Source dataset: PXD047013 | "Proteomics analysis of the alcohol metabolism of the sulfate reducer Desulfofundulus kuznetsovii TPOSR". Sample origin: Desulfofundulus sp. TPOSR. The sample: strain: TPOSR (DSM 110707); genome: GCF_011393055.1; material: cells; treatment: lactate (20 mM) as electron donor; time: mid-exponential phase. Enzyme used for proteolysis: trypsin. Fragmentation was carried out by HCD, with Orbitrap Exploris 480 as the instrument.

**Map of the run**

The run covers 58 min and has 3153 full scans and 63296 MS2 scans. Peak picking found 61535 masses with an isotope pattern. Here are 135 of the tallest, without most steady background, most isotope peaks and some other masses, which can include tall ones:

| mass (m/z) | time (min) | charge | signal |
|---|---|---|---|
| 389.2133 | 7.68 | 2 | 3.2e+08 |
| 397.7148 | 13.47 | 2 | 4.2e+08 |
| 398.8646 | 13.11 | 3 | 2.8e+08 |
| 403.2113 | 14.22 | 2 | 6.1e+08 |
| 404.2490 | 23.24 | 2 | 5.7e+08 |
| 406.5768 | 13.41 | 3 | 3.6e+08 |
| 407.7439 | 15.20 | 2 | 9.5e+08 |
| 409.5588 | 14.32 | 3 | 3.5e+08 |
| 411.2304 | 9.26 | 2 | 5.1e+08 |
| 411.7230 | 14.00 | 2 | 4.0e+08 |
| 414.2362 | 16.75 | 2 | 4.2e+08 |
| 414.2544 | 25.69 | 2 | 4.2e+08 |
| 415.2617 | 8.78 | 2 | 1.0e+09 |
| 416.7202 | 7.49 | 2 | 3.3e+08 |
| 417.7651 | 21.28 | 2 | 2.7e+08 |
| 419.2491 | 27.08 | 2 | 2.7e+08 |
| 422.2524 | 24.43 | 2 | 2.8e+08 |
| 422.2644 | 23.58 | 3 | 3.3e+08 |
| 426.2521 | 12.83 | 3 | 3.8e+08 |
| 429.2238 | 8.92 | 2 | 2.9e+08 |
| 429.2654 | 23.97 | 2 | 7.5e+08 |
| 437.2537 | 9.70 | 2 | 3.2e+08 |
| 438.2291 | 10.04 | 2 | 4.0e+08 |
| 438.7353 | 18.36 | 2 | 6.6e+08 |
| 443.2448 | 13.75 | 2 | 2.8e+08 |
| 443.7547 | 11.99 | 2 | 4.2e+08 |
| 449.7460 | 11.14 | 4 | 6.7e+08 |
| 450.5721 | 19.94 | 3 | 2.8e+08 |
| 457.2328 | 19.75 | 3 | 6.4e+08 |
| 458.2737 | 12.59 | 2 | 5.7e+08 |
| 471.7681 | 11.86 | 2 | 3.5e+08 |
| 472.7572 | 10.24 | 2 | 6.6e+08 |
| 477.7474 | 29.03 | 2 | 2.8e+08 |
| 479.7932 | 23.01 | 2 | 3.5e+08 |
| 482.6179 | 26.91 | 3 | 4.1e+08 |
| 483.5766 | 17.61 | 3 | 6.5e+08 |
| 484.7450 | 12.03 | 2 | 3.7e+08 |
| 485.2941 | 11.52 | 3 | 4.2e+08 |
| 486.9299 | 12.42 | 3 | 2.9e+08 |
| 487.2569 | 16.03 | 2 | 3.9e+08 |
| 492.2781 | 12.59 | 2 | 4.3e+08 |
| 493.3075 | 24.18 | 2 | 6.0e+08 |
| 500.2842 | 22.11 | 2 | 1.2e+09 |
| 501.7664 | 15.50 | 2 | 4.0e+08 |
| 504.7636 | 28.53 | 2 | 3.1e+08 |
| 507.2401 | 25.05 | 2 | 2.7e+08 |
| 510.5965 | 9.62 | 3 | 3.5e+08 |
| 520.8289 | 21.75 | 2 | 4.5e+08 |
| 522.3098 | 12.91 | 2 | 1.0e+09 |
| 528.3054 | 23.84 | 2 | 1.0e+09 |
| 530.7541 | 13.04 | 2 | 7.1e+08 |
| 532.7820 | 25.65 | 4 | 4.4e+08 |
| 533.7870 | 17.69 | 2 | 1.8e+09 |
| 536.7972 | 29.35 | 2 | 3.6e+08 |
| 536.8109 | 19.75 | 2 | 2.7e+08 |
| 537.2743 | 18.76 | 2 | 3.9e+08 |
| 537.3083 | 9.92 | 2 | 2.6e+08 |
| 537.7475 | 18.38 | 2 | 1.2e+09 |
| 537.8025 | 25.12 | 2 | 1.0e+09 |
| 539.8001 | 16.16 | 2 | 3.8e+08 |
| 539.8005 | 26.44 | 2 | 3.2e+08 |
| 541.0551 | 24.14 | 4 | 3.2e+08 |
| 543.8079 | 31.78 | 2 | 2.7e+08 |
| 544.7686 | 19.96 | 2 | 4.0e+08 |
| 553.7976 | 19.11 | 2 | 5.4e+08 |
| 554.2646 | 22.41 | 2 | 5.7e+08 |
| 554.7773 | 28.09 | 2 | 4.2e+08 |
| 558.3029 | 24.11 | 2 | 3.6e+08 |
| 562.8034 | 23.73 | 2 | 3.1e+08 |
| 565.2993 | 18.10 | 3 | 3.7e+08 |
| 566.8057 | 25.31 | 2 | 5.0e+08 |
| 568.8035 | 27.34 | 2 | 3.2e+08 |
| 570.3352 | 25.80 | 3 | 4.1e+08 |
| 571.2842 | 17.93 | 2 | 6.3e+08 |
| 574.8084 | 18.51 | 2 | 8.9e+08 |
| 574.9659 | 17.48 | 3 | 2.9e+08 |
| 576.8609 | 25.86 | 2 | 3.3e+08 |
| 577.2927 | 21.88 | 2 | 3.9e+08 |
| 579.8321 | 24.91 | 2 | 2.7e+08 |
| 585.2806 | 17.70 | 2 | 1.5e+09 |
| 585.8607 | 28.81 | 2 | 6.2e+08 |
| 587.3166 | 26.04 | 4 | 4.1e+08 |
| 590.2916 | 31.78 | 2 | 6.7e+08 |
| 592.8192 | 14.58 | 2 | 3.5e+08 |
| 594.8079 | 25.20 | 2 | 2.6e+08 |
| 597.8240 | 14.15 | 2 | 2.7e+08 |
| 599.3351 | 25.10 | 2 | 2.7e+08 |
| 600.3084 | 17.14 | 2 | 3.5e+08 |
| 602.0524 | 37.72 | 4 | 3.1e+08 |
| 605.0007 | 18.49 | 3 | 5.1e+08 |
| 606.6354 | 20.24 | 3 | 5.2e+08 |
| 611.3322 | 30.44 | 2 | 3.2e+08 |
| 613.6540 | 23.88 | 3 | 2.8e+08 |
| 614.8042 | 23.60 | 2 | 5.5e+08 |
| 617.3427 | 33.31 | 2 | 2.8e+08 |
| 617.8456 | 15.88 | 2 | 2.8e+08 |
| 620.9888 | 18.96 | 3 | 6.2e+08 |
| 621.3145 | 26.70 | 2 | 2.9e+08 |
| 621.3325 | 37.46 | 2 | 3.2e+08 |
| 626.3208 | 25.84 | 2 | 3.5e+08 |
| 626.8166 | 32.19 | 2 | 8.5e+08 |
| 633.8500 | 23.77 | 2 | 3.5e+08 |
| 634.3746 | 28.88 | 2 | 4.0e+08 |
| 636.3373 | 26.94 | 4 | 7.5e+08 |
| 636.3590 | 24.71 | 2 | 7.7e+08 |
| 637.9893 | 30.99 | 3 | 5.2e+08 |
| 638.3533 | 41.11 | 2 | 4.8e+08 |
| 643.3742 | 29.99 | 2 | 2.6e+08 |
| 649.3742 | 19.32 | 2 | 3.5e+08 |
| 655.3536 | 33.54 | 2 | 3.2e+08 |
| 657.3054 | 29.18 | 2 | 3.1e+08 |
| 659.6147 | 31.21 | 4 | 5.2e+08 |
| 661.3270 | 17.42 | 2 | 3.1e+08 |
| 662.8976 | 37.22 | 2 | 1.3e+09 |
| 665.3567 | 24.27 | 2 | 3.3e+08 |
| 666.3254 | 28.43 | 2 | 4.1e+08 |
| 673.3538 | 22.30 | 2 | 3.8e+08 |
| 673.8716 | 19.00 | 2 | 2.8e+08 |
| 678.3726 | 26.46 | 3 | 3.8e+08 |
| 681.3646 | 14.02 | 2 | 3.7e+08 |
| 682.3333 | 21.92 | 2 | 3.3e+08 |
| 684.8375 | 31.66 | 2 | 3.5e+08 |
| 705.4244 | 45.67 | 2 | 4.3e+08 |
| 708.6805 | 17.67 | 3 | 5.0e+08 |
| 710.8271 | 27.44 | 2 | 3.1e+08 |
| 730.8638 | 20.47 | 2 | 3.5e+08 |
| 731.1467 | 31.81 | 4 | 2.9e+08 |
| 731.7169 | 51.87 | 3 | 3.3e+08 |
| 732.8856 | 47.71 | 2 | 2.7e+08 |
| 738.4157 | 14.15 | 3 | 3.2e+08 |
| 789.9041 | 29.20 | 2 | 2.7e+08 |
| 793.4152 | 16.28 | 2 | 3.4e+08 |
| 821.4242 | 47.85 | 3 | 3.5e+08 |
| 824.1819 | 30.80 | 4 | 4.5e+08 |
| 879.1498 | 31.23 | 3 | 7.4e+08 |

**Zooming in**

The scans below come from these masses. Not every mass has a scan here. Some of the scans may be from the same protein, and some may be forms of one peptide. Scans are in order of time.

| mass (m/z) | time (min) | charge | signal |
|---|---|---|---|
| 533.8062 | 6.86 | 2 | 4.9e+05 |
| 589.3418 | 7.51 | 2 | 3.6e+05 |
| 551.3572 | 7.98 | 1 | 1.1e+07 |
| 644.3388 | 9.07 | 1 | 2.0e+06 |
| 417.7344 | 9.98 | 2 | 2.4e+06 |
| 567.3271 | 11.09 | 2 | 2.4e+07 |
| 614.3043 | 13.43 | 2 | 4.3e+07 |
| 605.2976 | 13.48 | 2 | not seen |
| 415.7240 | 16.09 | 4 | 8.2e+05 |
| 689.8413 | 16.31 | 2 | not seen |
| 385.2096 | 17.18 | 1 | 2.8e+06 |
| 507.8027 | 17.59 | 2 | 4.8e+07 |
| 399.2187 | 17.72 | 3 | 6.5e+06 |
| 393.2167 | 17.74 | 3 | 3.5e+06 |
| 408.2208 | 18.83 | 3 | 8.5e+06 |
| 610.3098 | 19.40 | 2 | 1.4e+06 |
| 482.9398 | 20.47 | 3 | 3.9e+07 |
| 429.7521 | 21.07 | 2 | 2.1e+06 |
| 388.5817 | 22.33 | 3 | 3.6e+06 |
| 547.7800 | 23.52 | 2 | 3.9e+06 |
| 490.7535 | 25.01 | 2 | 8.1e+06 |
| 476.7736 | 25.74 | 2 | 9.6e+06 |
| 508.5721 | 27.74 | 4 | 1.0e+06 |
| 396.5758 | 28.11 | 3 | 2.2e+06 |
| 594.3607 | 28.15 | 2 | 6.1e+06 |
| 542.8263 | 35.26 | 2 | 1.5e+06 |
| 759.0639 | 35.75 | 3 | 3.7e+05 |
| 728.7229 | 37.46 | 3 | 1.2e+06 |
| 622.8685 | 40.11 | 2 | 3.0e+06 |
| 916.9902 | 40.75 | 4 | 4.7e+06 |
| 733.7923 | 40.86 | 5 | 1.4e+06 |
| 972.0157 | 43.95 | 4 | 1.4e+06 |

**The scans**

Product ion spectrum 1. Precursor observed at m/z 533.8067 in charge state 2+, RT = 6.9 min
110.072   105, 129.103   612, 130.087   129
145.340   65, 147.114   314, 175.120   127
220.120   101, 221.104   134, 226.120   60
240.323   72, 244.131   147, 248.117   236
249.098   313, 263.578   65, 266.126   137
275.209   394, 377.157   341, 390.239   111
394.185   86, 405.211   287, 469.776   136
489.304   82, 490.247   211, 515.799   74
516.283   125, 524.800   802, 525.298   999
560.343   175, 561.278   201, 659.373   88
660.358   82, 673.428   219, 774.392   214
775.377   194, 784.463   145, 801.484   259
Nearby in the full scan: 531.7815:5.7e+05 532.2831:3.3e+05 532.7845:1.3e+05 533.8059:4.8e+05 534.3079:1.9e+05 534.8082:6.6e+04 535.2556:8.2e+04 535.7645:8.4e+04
Marked peaks:
110.072 immonium H
129.103 y1-H2O
130.087 y1-NH3
147.114 y1
244.131 int DK
248.117 b2-H2O
249.098 b2-NH3
266.126 b2
275.209 y2
377.157 b3-NH3
390.239 y3
394.185 b3
469.776 y8++
489.304 y4
490.247 b4-NH3
524.800 precursor-H2O++
525.298 precursor-NH3++
560.343 y5
561.278 b5-NH3
673.428 y6
774.392 b7-H2O
775.377 b7-NH3
784.463 y7-NH3
801.484 y7
Potential peptides:
* QHQIAVDKK [99%]
Protein: Large ribosomal subunit protein bL9 (rplI, A0A1M6D412, Desulfofundulus thermosubterraneus)

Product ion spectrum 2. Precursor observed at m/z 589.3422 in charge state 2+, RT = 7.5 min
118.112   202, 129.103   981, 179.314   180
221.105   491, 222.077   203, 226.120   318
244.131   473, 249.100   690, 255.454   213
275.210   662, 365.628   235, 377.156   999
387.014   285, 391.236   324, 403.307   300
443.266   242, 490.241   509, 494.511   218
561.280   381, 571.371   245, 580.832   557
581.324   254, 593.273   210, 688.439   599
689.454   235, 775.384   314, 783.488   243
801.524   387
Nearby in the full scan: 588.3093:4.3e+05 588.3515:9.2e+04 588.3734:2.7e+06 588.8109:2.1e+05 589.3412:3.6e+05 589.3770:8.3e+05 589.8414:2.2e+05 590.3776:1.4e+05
Marked peaks:
129.103 y1-H2O
221.105 a2
244.131 int DK
249.100 b2
275.210 y2
377.156 b3
403.307 y3
490.241 b4
561.280 b5
580.832 precursor-NH3++
688.439 y6
775.384 b7
801.524 y7
Potential peptides:
* (pyro)-QHQIAVDKKK [99%]
Protein: Large ribosomal subunit protein bL9 (rplI, A0A1M6D412, Desulfofundulus thermosubterraneus)

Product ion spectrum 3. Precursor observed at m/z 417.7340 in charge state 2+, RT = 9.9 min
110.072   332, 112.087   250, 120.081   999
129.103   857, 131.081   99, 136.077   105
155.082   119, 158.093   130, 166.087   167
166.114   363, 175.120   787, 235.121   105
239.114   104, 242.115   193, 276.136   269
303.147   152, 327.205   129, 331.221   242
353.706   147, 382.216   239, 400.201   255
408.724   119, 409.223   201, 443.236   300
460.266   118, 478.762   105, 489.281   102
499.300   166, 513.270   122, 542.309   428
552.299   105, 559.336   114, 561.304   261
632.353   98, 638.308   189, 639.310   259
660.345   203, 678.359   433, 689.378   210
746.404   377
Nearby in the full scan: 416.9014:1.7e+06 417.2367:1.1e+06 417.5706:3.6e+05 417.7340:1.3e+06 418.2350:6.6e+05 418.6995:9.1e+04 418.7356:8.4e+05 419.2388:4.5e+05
Marked peaks:
112.087 immonium R-NH3
120.081 immonium F
158.093 y1-NH3
175.120 y1
276.136 b3
331.221 y2
353.706 y5++
382.216 y6++
409.223 precursor-NH3++
443.236 y3-NH3
460.266 y3
542.309 y4-NH3
559.336 y4
632.353 a6
660.345 b6
689.378 y5-NH3
746.404 y6-NH3
Potential peptides:
* AGFVERR [95%]
Protein: DNA-binding transcriptional regulator, MarR family (SAMN02745219_02163, A0A1M6I0H4, Desulfofundulus thermosubterraneus)

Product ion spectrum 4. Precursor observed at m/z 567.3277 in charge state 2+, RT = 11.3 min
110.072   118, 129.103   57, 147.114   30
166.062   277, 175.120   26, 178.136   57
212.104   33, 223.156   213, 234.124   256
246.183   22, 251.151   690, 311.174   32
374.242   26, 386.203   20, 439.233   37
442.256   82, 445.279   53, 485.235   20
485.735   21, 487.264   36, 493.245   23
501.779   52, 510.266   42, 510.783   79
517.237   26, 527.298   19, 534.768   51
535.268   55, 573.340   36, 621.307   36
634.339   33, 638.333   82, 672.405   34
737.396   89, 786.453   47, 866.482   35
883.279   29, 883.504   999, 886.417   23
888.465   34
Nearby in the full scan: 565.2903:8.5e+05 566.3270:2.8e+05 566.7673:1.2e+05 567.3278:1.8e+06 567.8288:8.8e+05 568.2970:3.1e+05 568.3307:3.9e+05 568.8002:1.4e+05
Marked peaks:
110.072 immonium H
129.103 y1-H2O
147.114 y1
212.104 int PN
223.156 a2
246.183 y2
251.151 b2
311.174 int PNV
374.242 y3
439.233 int PNVQ
442.256 y8++
445.279 y4
510.783 y9++
573.340 y5
638.333 int PNVQAQ
672.405 y6
786.453 y7
866.482 y8-NH3
883.504 y8
888.465 b8
Potential peptides:
* LHPNVQAQVK [99%]
Protein: Large ribosomal subunit protein bL9 (rplI, A0A1M6D412, Desulfofundulus thermosubterraneus)

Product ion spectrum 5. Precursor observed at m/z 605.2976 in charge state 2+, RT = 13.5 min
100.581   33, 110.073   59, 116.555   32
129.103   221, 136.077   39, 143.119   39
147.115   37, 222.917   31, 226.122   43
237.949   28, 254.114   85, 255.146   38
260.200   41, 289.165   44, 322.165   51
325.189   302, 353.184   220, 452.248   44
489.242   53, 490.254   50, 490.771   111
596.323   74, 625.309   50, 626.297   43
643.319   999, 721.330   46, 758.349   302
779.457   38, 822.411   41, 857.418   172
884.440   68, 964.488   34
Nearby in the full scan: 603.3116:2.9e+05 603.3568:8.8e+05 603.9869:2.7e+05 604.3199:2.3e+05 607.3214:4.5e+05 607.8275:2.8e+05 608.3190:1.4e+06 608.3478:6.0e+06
Marked peaks:
226.122 a3
254.114 b3
289.165 y3
322.165 y7++
325.189 a4
353.184 b4
452.248 b5
489.242 y5
625.309 y7-H2O
626.297 y7-NH3
643.319 y7
758.349 y8
857.418 y9
Potential peptides:
* (pyro)-EAAVVDPGAEGGR [75%]
* another sequence or form [25%]
Protein: Glyoxylase, beta-lactamase superfamily II (SAMN02745219_02307, A0A1M6IEQ9, Desulfofundulus thermosubterraneus), if the peptide is right

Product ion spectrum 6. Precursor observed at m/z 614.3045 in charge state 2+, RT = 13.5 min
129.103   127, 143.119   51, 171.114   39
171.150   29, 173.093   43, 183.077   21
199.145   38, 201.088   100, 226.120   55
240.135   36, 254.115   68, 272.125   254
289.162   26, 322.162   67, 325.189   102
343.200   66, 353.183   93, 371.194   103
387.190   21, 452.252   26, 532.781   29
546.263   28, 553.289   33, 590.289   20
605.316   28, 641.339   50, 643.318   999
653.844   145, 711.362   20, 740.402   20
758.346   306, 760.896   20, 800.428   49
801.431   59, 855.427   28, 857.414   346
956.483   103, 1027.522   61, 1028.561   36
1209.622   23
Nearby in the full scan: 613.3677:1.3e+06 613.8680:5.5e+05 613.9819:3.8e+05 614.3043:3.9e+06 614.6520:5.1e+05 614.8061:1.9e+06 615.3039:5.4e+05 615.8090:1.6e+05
Marked peaks:
143.119 int AV-CO
171.114 int AV
171.150 int VV-CO
173.093 a2
183.077 b2-H2O
199.145 int VV
201.088 b2
226.120 int PGA
254.115 b3-H2O
272.125 b3
289.162 y3
322.162 y7++
343.200 a4
353.183 b4-H2O
371.194 b4
452.252 b5-H2O
546.263 y6
643.318 y7
758.346 y8
857.414 y9
956.483 y10
1027.522 y11
Potential peptides:
* EAAVVDPGAEGGR [99%]
Protein: Glyoxylase, beta-lactamase superfamily II (SAMN02745219_02307, A0A1M6IEQ9, Desulfofundulus thermosubterraneus)

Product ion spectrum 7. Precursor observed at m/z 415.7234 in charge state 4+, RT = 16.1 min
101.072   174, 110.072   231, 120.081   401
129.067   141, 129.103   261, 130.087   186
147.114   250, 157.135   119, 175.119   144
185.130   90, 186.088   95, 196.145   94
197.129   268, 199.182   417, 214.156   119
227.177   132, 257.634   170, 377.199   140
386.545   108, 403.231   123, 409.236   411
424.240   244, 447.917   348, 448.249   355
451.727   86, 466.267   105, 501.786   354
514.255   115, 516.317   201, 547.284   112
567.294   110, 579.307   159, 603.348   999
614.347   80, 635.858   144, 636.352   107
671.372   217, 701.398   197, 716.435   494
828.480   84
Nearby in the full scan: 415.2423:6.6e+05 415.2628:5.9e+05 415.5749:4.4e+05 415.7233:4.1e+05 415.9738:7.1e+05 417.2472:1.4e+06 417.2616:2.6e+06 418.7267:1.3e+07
Marked peaks:
110.072 immonium H
120.081 immonium F
175.119 y1
257.634 y4++
377.199 y3
386.545 y10+++
424.240 y11+++
447.917 y12+++
448.249 y12+++ M+1
451.727 y8++
514.255 y4
579.307 y10++
635.858 y11++
671.372 y12++
Potential peptides:
* NGFALVRPPGHHAMR [99%]
Protein: Acetoin utilization deacetylase AcuC (SAMN02745219_00449, A0A1M6BMN4, Desulfofundulus thermosubterraneus)

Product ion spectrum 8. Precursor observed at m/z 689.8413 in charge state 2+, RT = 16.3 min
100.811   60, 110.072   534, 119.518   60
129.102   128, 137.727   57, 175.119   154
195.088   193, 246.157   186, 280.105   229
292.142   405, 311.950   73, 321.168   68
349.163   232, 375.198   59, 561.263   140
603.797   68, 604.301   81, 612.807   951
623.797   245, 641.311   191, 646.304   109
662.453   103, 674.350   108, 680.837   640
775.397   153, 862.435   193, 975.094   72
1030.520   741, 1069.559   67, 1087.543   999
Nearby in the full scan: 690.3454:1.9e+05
Marked peaks:
110.072 immonium H
175.119 y1
195.088 int GH
246.157 y2
292.142 b3
321.168 a4
349.163 b4
375.198 y3
561.263 y5
603.797 y12-H2O++
604.301 y12-H2O++ M+1
612.807 y12++
641.311 y13++
674.350 y6
680.837 precursor-H2O++
775.397 y7
862.435 y8
1030.520 y10
1087.543 y11
Potential peptides:
* PGHGPASTIGEEAR [99%]
Protein: Glyoxylase, beta-lactamase superfamily II (SAMN02745219_02307, A0A1M6IEQ9, Desulfofundulus thermosubterraneus)

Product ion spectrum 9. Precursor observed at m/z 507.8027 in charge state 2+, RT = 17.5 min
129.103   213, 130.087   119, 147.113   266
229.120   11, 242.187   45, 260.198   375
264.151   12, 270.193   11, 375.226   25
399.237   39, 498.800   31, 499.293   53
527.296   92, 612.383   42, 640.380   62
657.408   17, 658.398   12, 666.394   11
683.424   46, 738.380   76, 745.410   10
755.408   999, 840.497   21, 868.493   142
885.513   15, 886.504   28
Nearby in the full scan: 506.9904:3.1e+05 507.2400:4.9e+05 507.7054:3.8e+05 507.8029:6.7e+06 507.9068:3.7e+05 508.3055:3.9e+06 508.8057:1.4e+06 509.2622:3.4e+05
Marked peaks:
129.103 y1-H2O
130.087 y1-NH3
147.113 y1
229.120 int LD
242.187 y2-H2O
260.198 y2
264.151 b4++
270.193 b2
375.226 y3
399.237 b3
498.800 precursor-H2O++
499.293 precursor-NH3++
527.296 b4
612.383 a5
640.380 b5
738.380 b6-NH3
745.410 y6
755.408 b6
840.497 a7
868.493 b7
Potential peptides:
* RLEQLDLK [99%]
Protein: Glyoxylase, beta-lactamase superfamily II (SAMN02745219_02307, A0A1M6IEQ9, Desulfofundulus thermosubterraneus)

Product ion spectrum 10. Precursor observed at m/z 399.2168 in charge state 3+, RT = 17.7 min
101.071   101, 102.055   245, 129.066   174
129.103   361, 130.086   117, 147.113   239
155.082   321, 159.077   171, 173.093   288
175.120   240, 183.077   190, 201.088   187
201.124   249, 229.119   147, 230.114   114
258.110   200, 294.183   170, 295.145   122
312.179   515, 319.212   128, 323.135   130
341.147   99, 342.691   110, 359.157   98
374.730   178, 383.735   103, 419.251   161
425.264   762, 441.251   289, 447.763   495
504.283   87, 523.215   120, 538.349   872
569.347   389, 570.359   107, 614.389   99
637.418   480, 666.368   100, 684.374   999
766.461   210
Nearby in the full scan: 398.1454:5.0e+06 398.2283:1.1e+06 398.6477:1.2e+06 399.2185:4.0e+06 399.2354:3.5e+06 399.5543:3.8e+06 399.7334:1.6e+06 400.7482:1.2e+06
Marked peaks:
101.071 int GA-CO
102.055 a1
129.066 int GA
159.077 int TG
173.093 a2
175.120 y1
183.077 b2-H2O
201.088 b2
201.124 int EV-CO
229.119 int EV
230.114 int ATG
258.110 int GAE
312.179 y2
319.212 y5++
341.147 b4-H2O
359.157 b4
374.730 y6-H2O++
383.735 y6++
419.251 y7++
425.264 y3
447.763 y8++
538.349 y4
637.418 y5
766.461 y6
Potential peptides:
* EATGAEVLIHR [90%]
Protein: Glyoxylase, beta-lactamase superfamily II (SAMN02745219_02307, A0A1M6IEQ9, Desulfofundulus thermosubterraneus)

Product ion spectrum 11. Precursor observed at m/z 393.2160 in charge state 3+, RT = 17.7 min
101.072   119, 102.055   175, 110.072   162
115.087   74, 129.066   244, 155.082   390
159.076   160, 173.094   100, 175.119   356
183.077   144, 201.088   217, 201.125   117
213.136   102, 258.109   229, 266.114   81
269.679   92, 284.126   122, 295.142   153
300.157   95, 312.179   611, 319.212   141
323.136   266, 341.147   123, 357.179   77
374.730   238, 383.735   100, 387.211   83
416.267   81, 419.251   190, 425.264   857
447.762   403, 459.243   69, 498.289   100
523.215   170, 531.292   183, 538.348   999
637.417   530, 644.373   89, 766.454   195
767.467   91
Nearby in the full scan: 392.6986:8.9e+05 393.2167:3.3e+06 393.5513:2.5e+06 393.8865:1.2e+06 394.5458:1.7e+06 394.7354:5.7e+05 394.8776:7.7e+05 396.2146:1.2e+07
Against scan 10, the neutral mass is about 18.00 Da lighter. The peaks in common include that scan's y3, y4, y5, y5++, y6, y6++, y7++ and y8++. Shifted by that mass: that scan's b4 to 341.147.
Marked peaks:
101.072 int GA-CO
102.055 immonium E
110.072 immonium H
129.066 int GA
155.082 a2
159.076 int TG
173.094 int AT
175.119 y1
183.077 b2
201.088 int AE
213.136 y3++
258.109 int GAE
266.114 b3-H2O
269.679 y4++
284.126 b3
300.157 int AEV
312.179 y2
319.212 y5++
323.136 b4-H2O
341.147 b4
357.179 int GAEV
374.730 y6-H2O++
383.735 y6++
387.211 precursor-H2O+++
419.251 y7++
425.264 y3
447.762 y8++
498.289 y9++
523.215 b6-H2O
538.348 y4
637.417 y5
766.454 y6
Potential peptides:
* (pyro)-EATGAEVLIHR [75%]
* another sequence or form [25%]
Protein: Glyoxylase, beta-lactamase superfamily II (SAMN02745219_02307, A0A1M6IEQ9, Desulfofundulus thermosubterraneus), if the peptide is right

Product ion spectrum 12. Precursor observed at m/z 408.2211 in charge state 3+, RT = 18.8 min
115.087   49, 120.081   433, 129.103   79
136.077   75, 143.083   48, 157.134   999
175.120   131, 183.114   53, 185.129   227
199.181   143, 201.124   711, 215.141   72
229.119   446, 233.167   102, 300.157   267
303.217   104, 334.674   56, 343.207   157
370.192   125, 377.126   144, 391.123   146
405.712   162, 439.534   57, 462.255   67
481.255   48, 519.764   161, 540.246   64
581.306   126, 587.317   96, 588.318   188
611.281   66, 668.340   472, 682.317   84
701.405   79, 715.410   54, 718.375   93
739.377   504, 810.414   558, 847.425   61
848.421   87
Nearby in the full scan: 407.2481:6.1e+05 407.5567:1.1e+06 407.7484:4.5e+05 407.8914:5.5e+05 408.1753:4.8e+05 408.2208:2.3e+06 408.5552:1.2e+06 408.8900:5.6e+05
Marked peaks:
115.087 int AA-CO
129.103 y1-H2O
136.077 immonium Y
143.083 int AA
157.134 a2
185.129 b2
201.124 int ID-CO
229.119 int ID
300.157 b3
303.217 y2
334.674 y5++
370.192 y6++
405.712 y7++
462.255 y8++
519.764 y9++
581.306 y4
668.340 y5
739.377 y6
810.414 y7
Potential peptides:
* AIDLAASYDRK [99%]
Protein: D-alanine--D-alanine ligase (ddl, A0A1M6G5H6, Desulfofundulus thermosubterraneus)

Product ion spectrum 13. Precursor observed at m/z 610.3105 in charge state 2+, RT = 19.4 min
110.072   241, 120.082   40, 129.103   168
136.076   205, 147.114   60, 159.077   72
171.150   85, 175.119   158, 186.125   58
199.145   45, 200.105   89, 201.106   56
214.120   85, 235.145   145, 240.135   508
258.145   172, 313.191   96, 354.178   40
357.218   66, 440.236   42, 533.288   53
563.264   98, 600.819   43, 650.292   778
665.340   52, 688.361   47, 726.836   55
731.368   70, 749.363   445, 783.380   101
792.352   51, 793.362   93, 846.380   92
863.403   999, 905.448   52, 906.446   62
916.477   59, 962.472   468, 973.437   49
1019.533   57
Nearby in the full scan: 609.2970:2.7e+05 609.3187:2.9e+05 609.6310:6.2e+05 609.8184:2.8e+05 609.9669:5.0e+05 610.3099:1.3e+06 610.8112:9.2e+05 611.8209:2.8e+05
Marked peaks:
136.076 immonium Y
159.077 b2
171.150 int VV-CO
175.119 y1
186.125 int VN-CO
199.145 int VV
214.120 int VN
240.135 b3-H2O
258.145 b3
313.191 int VVN
357.218 b4
563.264 y5
650.292 y6
749.363 y7
846.380 y8-NH3
863.403 y8
962.472 y9
Potential peptides:
* GTVVNVSD(-h2o)GYAR [75%]
* GTVVNVS(-h2o)DGYAR [10%]
* another sequence or form [15%]
The fragments leave the site open.
Protein: Large ribosomal subunit protein bL9 (rplI, A0A1M6D412, Desulfofundulus thermosubterraneus)

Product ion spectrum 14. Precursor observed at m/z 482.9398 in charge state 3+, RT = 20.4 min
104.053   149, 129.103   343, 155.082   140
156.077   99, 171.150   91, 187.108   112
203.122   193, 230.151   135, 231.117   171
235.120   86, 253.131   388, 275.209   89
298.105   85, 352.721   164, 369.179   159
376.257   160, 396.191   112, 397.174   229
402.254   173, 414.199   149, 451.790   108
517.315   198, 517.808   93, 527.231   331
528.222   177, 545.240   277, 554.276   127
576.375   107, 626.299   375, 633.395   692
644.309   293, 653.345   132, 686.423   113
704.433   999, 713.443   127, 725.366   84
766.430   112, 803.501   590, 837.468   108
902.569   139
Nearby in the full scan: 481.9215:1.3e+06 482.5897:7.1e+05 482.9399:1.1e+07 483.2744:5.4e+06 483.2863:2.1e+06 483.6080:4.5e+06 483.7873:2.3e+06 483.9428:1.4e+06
Marked peaks:
104.053 immonium M
129.103 y1-H2O
203.122 int VM-CO
230.151 int TK
231.117 int VM
275.209 y2
298.105 b3-NH3
352.721 y7++
376.257 y3
396.191 b4-H2O
397.174 b4-NH3
402.254 y8++
414.199 b4
451.790 y9++
527.231 b5-H2O
545.240 b5
576.375 y5
626.299 b6-H2O
633.395 y6
644.309 b6
686.423 y7-H2O
704.433 y7
725.366 b7-H2O
803.501 y8
902.569 y9
Potential peptides:
* QADVMVVAGTVTKK [99%]
Protein: NADH-quinone oxidoreductase subunit B (nuoB, A0A6N7IQ60, Desulfofundulus thermobenzoicus)

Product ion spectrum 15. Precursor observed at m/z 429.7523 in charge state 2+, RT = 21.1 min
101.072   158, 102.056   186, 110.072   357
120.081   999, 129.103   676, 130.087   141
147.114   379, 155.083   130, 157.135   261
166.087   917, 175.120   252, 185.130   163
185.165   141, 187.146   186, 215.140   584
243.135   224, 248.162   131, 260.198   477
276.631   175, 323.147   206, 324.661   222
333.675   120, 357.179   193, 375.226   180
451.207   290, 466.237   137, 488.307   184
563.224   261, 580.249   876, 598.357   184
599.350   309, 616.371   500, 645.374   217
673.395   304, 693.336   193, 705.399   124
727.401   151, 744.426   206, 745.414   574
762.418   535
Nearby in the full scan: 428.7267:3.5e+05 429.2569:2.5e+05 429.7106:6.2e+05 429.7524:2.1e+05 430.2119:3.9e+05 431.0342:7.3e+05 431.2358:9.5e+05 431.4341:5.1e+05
Against scan 9, this peptide measures about 156.10 Da lighter. Recurring here: that scan's y1, y2, y3 and y6. Moved by the same mass: that scan's b3 to 243.135 (b2 here).
Marked peaks:
101.072 immonium Q
102.056 immonium E
129.103 y1-H2O
130.087 y1-NH3
147.114 y1
215.140 a2
243.135 b2
260.198 y2
357.179 int QLD
375.226 y3
488.307 y4
598.357 y5-H2O
599.350 y5-NH3
616.371 y5
727.401 y6-H2O
745.414 y6
Potential peptides:
* LEQLDLK [98%]
Protein: Glyoxylase, beta-lactamase superfamily II (SAMN02745219_02307, A0A1M6IEQ9, Desulfofundulus thermosubterraneus)

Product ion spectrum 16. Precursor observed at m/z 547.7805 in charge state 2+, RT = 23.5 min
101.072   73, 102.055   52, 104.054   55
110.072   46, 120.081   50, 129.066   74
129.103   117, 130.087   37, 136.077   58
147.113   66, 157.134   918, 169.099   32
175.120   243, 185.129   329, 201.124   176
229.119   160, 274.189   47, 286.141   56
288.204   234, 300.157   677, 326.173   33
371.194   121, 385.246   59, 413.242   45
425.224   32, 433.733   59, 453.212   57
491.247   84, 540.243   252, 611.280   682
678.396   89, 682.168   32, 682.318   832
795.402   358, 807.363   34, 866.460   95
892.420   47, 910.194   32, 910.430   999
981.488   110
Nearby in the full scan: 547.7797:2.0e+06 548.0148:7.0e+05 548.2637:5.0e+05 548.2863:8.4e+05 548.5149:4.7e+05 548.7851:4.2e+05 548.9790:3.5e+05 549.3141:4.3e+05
Relative to scan 12, this peptide measures about 128.10 Da lighter. Shared peaks include scan 12's b2 and b3. Moved by the same mass: that scan's y2 to 175.120 (y1 here), y4 to 453.212 (y3 here), y5 to 540.243 (y4 here), y6 to 611.280 (y5 here), y7 to 682.318 (y6 here).
Marked peaks:
136.077 immonium Y
157.134 a2
175.120 y1
185.129 b2
201.124 int ID-CO
229.119 int ID
300.157 b3
371.194 int DLAA
385.246 a4
413.242 b4
453.212 y3
540.243 y4
611.280 y5
682.318 y6
795.402 y7
892.420 y8-H2O
910.430 y8
Potential peptides:
* AIDLAASYDR [99%]
Protein: D-alanine--D-alanine ligase (ddl, A0A1M6G5H6, Desulfofundulus thermosubterraneus)

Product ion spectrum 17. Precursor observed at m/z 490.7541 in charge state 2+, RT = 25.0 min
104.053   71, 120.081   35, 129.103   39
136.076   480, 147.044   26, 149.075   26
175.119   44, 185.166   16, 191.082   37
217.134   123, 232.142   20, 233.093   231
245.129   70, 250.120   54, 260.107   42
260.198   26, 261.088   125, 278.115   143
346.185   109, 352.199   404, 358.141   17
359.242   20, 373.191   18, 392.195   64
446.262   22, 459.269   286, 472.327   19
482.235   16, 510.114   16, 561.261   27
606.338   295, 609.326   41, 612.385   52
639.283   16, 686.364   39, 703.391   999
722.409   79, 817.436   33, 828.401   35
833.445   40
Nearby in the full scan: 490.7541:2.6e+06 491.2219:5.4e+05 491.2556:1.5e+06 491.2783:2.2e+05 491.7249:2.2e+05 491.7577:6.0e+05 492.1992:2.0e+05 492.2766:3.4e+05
Marked peaks:
120.081 immonium F
136.076 immonium Y
175.119 y1
217.134 int PF-CO
232.142 y2
245.129 int PF
250.120 a2
260.107 b2-H2O
261.088 b2-NH3
278.115 b2
346.185 y3
352.199 y6++
358.141 b3-NH3
459.269 y4
482.235 precursor-NH3++
606.338 y5
686.364 y6-NH3
703.391 y6
817.436 y7
Potential peptides:
* YNPFLNGR [99%]
Protein: Glyoxylase, beta-lactamase superfamily II (SAMN02745219_02307, A0A1M6IEQ9, Desulfofundulus thermosubterraneus)

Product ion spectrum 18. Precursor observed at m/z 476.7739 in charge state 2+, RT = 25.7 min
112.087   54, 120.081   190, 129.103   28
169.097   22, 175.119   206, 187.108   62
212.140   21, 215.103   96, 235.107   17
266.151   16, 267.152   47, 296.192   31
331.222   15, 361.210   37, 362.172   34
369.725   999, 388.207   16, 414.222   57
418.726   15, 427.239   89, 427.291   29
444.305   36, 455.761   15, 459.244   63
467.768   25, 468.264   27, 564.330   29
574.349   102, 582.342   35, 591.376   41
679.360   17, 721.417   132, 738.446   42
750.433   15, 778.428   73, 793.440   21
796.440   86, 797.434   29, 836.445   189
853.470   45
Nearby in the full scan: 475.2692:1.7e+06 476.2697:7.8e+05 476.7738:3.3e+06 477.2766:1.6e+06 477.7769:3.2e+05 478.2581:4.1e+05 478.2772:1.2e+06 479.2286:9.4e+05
Marked peaks:
112.087 immonium R-NH3
120.081 immonium F
175.119 y1
187.108 a2
215.103 b2
296.192 y4++
331.222 y2
361.210 y5-NH3++
362.172 b3
369.725 y5++
418.726 y6-NH3++
427.239 y6++
444.305 y3
467.768 precursor-H2O++
468.264 precursor-NH3++
564.330 int FFLR
574.349 y4-NH3
591.376 y4
721.417 y5-NH3
738.446 y5
750.433 a6
778.428 b6
836.445 y6-NH3
853.470 y6
Potential peptides:
* VDFFLRR [99%]
Protein: D-alanine--D-alanine ligase (ddl, A0A1M6G5H6, Desulfofundulus thermosubterraneus)

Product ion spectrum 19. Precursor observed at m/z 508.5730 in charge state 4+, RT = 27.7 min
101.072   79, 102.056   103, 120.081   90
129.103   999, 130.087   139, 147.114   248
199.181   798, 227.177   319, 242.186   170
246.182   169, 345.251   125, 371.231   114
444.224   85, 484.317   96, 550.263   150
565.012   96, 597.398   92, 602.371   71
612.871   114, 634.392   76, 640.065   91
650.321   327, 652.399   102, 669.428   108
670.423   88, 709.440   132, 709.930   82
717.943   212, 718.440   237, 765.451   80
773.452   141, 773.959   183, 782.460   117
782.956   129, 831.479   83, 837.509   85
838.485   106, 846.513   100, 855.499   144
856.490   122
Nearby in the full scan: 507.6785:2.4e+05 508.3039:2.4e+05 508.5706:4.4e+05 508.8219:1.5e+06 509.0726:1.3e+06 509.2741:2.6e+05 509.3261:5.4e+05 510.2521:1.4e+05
Marked peaks:
101.072 immonium Q
102.056 immonium E
129.103 y1-H2O
130.087 y1-NH3
147.114 y1
199.181 a2
227.177 b2
242.186 int LK
246.182 y2
345.251 y3
371.231 int LKE
484.317 int LLKE
597.398 b5
602.371 y16+++
612.871 y11++
640.065 y17+++
669.428 y6
717.943 y13++
718.440 y13++ M+1
773.452 y14-H2O++
773.959 y14-H2O++ M+1
782.460 y14++
782.956 y14++ M+1
837.509 y15-H2O++
846.513 y15++
855.499 y8
Potential peptides:
* ILLKEPIKQLGEQT(-h2o)LVVK [65%]
* ILLKEPIKQLGE(-h2o)QTLVVK [20%]
* another sequence or form [15%]
The fragments leave the site open.
Protein: Large ribosomal subunit protein bL9 (rplI, A0A1M6D412, Desulfofundulus thermosubterraneus)

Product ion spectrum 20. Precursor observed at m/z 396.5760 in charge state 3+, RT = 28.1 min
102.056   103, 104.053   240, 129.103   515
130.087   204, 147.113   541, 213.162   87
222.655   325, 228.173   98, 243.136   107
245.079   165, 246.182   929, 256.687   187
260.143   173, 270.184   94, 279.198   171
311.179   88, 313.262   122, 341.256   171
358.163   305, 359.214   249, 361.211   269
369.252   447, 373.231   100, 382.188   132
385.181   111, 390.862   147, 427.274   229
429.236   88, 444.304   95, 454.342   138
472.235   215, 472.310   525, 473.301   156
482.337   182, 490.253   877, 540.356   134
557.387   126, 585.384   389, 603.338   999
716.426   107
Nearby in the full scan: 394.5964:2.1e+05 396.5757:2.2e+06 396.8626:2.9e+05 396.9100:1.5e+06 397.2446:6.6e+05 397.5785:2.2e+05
Marked peaks:
102.056 immonium E
104.053 immonium M
129.103 y1-H2O
130.087 y1-NH3
147.113 y1
213.162 int VI
228.173 y2-H2O
243.136 int LE
245.079 int ED
246.182 y2
260.143 b2
341.256 int KVI
358.163 int LED
359.214 b3
361.211 y3
454.342 int KVIL
490.253 y4
557.387 a5
585.384 b5
603.338 y5
716.426 y6
Potential peptides:
* MKVILLEDVK [99%]
Protein: Large ribosomal subunit protein bL9 (rplI, A0A1M6D412, Desulfofundulus thermosubterraneus)

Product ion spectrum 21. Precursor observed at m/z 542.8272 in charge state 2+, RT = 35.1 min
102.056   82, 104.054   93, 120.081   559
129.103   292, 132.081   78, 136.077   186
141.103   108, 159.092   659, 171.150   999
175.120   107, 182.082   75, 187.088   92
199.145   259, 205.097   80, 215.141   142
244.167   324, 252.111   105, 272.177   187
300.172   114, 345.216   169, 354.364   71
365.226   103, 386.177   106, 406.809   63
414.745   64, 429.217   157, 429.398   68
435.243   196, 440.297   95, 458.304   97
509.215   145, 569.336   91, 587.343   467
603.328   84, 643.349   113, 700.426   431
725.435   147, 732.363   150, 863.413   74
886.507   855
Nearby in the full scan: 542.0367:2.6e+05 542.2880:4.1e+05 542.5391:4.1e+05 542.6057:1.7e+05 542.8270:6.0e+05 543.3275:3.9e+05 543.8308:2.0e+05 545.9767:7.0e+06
Marked peaks:
102.056 immonium E
129.103 y1-H2O
159.092 immonium W
171.150 a2
199.145 b2
215.141 int LT
244.167 y2
272.177 int WL-CO
300.172 int WL
345.216 y3
429.217 int WLE
435.243 y7-NH3++
458.304 y4
569.336 y5-H2O
587.343 y5
700.426 y6
886.507 y7
Potential peptides:
* VVWLELTPK [99%]
Protein: DNA-binding transcriptional regulator, MarR family (SAMN02745219_02163, A0A1M6I0H4, Desulfofundulus thermosubterraneus)

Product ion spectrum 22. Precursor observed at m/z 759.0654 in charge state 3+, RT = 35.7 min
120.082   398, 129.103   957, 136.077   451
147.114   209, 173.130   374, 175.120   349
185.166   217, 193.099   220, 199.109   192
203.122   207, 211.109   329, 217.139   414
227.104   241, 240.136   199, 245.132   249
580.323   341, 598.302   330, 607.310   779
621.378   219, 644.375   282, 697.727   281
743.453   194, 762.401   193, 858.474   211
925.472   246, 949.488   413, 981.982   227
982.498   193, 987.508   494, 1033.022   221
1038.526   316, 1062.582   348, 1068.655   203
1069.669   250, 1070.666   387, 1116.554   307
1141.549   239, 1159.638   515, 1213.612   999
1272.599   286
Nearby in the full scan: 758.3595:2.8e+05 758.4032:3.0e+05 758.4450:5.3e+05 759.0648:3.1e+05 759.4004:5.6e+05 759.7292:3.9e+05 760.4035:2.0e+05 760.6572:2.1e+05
Marked peaks:
136.077 immonium Y
175.120 y1
199.109 int PE-CO
203.122 a2
227.104 int PE
580.323 b10++
598.302 y10-H2O++
607.310 y10++
644.375 y5
743.453 y6
858.474 y7
949.488 b8
987.508 y8
1062.582 b9
1116.554 y9
1159.638 b10
1213.612 y10
Potential peptides:
* VMEKYLGQLPEEDVEQLVR [90%]
Protein: DNA-binding transcriptional regulator, MarR family (SAMN02745219_02163, A0A1M6I0H4, Desulfofundulus thermosubterraneus)

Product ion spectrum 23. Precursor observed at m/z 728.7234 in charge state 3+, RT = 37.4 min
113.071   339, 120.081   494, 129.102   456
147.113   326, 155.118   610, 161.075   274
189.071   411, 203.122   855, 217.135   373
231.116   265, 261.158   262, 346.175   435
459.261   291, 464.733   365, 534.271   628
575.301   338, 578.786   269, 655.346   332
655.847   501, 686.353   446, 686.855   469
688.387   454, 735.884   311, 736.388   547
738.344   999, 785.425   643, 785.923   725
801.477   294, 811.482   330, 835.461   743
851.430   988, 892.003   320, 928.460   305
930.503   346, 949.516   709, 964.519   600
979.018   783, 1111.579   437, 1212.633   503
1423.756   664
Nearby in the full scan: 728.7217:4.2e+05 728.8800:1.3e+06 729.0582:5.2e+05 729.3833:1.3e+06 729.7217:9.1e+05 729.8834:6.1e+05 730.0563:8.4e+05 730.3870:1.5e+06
Marked peaks:
129.102 y1-H2O
147.113 y1
161.075 a2
189.071 b2
261.158 y2
686.353 y14++
686.855 y14++ M+1
735.884 y15++
736.388 y15++ M+1
785.425 y16++
785.923 y16++ M+1
1111.579 y11-NH3
1212.633 b12
Potential peptides:
* GMVDLVVVGADRIAANGDVANK [90%]
Protein: Methylthioribose-1-phosphate isomerase (mtnA, A0A1M6EJI4, Desulfofundulus thermosubterraneus)

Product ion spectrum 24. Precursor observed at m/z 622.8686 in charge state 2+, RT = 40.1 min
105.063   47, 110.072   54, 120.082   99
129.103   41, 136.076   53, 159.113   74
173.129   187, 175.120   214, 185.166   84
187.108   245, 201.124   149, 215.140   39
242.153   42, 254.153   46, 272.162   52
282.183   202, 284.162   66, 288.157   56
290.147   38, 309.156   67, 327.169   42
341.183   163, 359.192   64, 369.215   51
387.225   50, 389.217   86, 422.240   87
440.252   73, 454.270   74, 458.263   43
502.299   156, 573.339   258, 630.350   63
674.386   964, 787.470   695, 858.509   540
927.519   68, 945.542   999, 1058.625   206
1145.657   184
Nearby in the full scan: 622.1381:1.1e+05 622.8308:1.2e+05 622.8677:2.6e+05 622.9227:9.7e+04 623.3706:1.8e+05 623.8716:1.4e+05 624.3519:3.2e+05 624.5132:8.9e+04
Marked peaks:
159.113 a2
173.129 int SL-CO
175.120 y1
187.108 b2
201.124 int SL
215.140 int IT
254.153 int LSA-H2O
272.162 int LSA
282.183 b3-H2O
288.157 int SLS
290.147 y2
359.192 int SLSA
369.215 b4-H2O
387.225 b4
389.217 y3
440.252 b5-H2O
458.263 b5
502.299 y4
573.339 y5
674.386 y6
787.470 y7
858.509 y8
945.542 y9
1058.625 y10
1145.657 y11
Potential peptides:
* VSLSAITALVDR [99%]
Protein: DNA-binding transcriptional regulator, MarR family (SAMN02745219_02163, A0A1M6I0H4, Desulfofundulus thermosubterraneus)

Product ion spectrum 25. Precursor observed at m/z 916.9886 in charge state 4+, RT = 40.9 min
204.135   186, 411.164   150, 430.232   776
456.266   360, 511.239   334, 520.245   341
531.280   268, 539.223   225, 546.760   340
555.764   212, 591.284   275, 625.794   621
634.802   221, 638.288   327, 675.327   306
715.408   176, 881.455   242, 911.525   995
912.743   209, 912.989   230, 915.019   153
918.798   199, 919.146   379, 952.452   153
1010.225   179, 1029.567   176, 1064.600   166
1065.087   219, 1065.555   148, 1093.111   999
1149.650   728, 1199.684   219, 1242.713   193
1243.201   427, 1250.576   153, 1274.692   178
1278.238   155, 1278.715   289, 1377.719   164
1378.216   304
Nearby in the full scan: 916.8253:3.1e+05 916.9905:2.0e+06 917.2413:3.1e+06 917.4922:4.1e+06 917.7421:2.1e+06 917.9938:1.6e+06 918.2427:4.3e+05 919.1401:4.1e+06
Marked peaks:
204.135 y2
411.164 b4
430.232 y4
456.266 y9++
511.239 b10-H2O++
520.245 b10++
531.280 y5
539.223 b5
546.760 b11-H2O++
555.764 b11++
591.284 b12++
625.794 b13-H2O++
634.802 b13++
638.288 b6
675.327 b14-H2O++
715.408 y7
911.525 y9
912.743 precursor-NH3++++
912.989 precursor-NH3++++ M+1
915.019 y16++
918.798 b26+++
952.452 b9
1064.600 y19++
1093.111 y20++
1149.650 y21++
1242.713 y23++
1250.576 b13-H2O
1377.719 b26++
1378.216 b26++ M+1
Potential peptides:
* SGEHQVSLNSAASVIGALDKD(me)RYEVIPVAITPEGK [40%]
* SGEHQVSLNSAASVIGALDKDRYE(me)VIPVAITPEGK [20%]
* SGEHQVSLNSAASVIGALDKDR(me)YEVIPVAITPEGK [15%]
* SGEHQVSLNSAASVIGALDK(me)DRYEVIPVAITPEGK [10%]
* another sequence or form [15%]
The fragments leave the site open.
Protein: D-alanine--D-alanine ligase (ddl, A0A1M6G5H6, Desulfofundulus thermosubterraneus)

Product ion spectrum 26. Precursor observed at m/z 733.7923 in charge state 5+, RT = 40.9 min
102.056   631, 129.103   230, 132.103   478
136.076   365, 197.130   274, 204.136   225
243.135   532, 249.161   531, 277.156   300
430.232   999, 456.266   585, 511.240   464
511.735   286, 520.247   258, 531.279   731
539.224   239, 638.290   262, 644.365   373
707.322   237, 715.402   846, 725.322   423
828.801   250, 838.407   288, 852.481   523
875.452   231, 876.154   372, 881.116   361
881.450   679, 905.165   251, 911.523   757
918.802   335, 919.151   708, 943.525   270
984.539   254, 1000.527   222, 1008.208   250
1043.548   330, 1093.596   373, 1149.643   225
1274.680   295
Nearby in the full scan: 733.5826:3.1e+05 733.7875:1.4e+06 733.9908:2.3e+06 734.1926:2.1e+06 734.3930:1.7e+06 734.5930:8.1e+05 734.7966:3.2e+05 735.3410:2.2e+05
Marked peaks:
102.056 immonium E
129.103 y1-H2O
136.076 immonium Y
197.130 int PV
204.136 y2
430.232 y4
456.266 y9++
511.240 b10-H2O++
511.735 b10-NH3++
520.247 b10++
531.279 y5
539.224 b5
638.290 b6
644.365 y6
707.322 b7-H2O
715.402 y7
725.322 b7
828.801 y23+++
838.407 b8
852.481 y24+++
876.154 y25+++
881.116 b25+++
881.450 b25+++ M+1
905.165 y26+++
911.523 y9
918.802 b26+++
1149.643 y21++
Potential peptides:
* SGEHQVSLNSAASVIGALDKD(me)RYEVIPVAITPEGK [10%]
* SGEHQVSLNSAASVIGALD(me)KDRYEVIPVAITPEGK [10%]
* SGEHQVSLNSAASVIGALDKDRYE(me)VIPVAITPEGK [5%]
* another sequence or form [75%]
The fragments leave the site open.
Protein: D-alanine--D-alanine ligase (ddl, A0A1M6G5H6, Desulfofundulus thermosubterraneus), if the peptide is right

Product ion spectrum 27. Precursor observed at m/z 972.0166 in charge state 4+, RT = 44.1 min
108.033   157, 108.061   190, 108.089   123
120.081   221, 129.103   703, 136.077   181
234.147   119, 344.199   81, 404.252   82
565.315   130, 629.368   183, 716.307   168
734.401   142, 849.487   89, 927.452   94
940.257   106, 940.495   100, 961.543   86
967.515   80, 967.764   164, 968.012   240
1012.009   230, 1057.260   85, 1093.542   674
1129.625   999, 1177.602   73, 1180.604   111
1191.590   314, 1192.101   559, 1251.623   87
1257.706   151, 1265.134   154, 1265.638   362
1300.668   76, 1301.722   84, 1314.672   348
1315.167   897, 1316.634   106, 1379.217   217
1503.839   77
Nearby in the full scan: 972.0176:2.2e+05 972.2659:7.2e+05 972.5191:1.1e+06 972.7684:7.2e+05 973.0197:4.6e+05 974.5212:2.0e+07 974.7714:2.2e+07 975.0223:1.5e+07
Marked peaks: no assignments
Potential peptides: no peptide assigned

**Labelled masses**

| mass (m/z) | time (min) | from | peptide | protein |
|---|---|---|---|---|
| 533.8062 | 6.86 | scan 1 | QHQIAVDKK | rplI |
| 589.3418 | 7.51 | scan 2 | (pyro)-QHQIAVDKKK | rplI |
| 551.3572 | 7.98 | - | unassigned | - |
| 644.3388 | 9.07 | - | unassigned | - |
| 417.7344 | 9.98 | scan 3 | AGFVERR | DNA-binding transcriptional regulator, MarR family (A0A1M6I0H4) |
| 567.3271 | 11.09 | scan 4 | LHPNVQAQVK | rplI |
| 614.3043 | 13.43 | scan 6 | EAAVVDPGAEGGR | Glyoxylase, beta-lactamase superfamily II (A0A1M6IEQ9) |
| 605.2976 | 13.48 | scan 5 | (pyro)-EAAVVDPGAEGGR (uncertain) | Glyoxylase, beta-lactamase superfamily II (A0A1M6IEQ9), if the peptide is right |
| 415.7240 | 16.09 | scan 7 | NGFALVRPPGHHAMR | Acetoin utilization deacetylase AcuC (A0A1M6BMN4) |
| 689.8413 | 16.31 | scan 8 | PGHGPASTIGEEAR | Glyoxylase, beta-lactamase superfamily II (A0A1M6IEQ9) |
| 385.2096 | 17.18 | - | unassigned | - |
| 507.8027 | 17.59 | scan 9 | RLEQLDLK | Glyoxylase, beta-lactamase superfamily II (A0A1M6IEQ9) |
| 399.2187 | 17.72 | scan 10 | EATGAEVLIHR | Glyoxylase, beta-lactamase superfamily II (A0A1M6IEQ9) |
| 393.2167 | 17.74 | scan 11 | (pyro)-EATGAEVLIHR (uncertain) | Glyoxylase, beta-lactamase superfamily II (A0A1M6IEQ9), if the peptide is right |
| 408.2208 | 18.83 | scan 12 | AIDLAASYDRK | ddl |
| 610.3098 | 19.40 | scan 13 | GTVVNVSD(-h2o)GYAR (site uncertain) | rplI |
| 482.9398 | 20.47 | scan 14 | QADVMVVAGTVTKK | nuoB |
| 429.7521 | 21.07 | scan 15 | LEQLDLK | Glyoxylase, beta-lactamase superfamily II (A0A1M6IEQ9) |
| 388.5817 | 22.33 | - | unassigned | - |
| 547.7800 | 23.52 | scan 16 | AIDLAASYDR | ddl |
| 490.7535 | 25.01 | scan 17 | YNPFLNGR | Glyoxylase, beta-lactamase superfamily II (A0A1M6IEQ9) |
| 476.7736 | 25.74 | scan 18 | VDFFLRR | ddl |
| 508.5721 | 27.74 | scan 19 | ILLKEPIKQLGEQT(-h2o)LVVK (site uncertain) | rplI |
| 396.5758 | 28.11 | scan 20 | MKVILLEDVK | rplI |
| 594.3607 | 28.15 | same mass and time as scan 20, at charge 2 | MKVILLEDVK | rplI |
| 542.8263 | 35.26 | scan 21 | VVWLELTPK | DNA-binding transcriptional regulator, MarR family (A0A1M6I0H4) |
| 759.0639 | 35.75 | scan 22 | VMEKYLGQLPEEDVEQLVR | DNA-binding transcriptional regulator, MarR family (A0A1M6I0H4) |
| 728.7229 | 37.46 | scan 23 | GMVDLVVVGADRIAANGDVANK | mtnA |
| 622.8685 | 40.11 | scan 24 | VSLSAITALVDR | DNA-binding transcriptional regulator, MarR family (A0A1M6I0H4) |
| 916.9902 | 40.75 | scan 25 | SGEHQVSLNSAASVIGALDKD(me)RYEVIPVAITPEGK (site uncertain) | ddl |
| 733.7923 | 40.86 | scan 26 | SGEHQVSLNSAASVIGALDKD(me)RYEVIPVAITPEGK (only a guess) | ddl, if the peptide is right |
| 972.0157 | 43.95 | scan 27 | unassigned | - |

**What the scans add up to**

- Scans 1, 2, 4, 13, 19 and 20: 6 peptides of Large ribosomal subunit protein bL9 (rplI, A0A1M6D412, Desulfofundulus thermosubterraneus). These scans cover residues 1-10, 16-27 and 105-142 of its 149 residues.
- Scans 3, 21, 22 and 24: 4 peptides of DNA-binding transcriptional regulator, MarR family (SAMN02745219_02163, A0A1M6I0H4, Desulfofundulus thermosubterraneus). These scans cover residues 59-70, 74-80, 88-96 and 111-129 of its 171 residues.
- Scans 6, 8, 9, 10, 15 and 17: 6 peptides of Glyoxylase, beta-lactamase superfamily II (SAMN02745219_02307, A0A1M6IEQ9, Desulfofundulus thermosubterraneus). These scans cover residues 25-37, 41-48, 70-80 and 187-208 of its 209 residues. Scans 5 and 11 may belong here too.
- Scans 12, 16, 18 and 25: 4 peptides of D-alanine--D-alanine ligase (ddl, A0A1M6G5H6, Desulfofundulus thermosubterraneus). These scans cover residues 14-48, 208-218 and 301-307 of its 372 residues. Scan 26 may belong here too.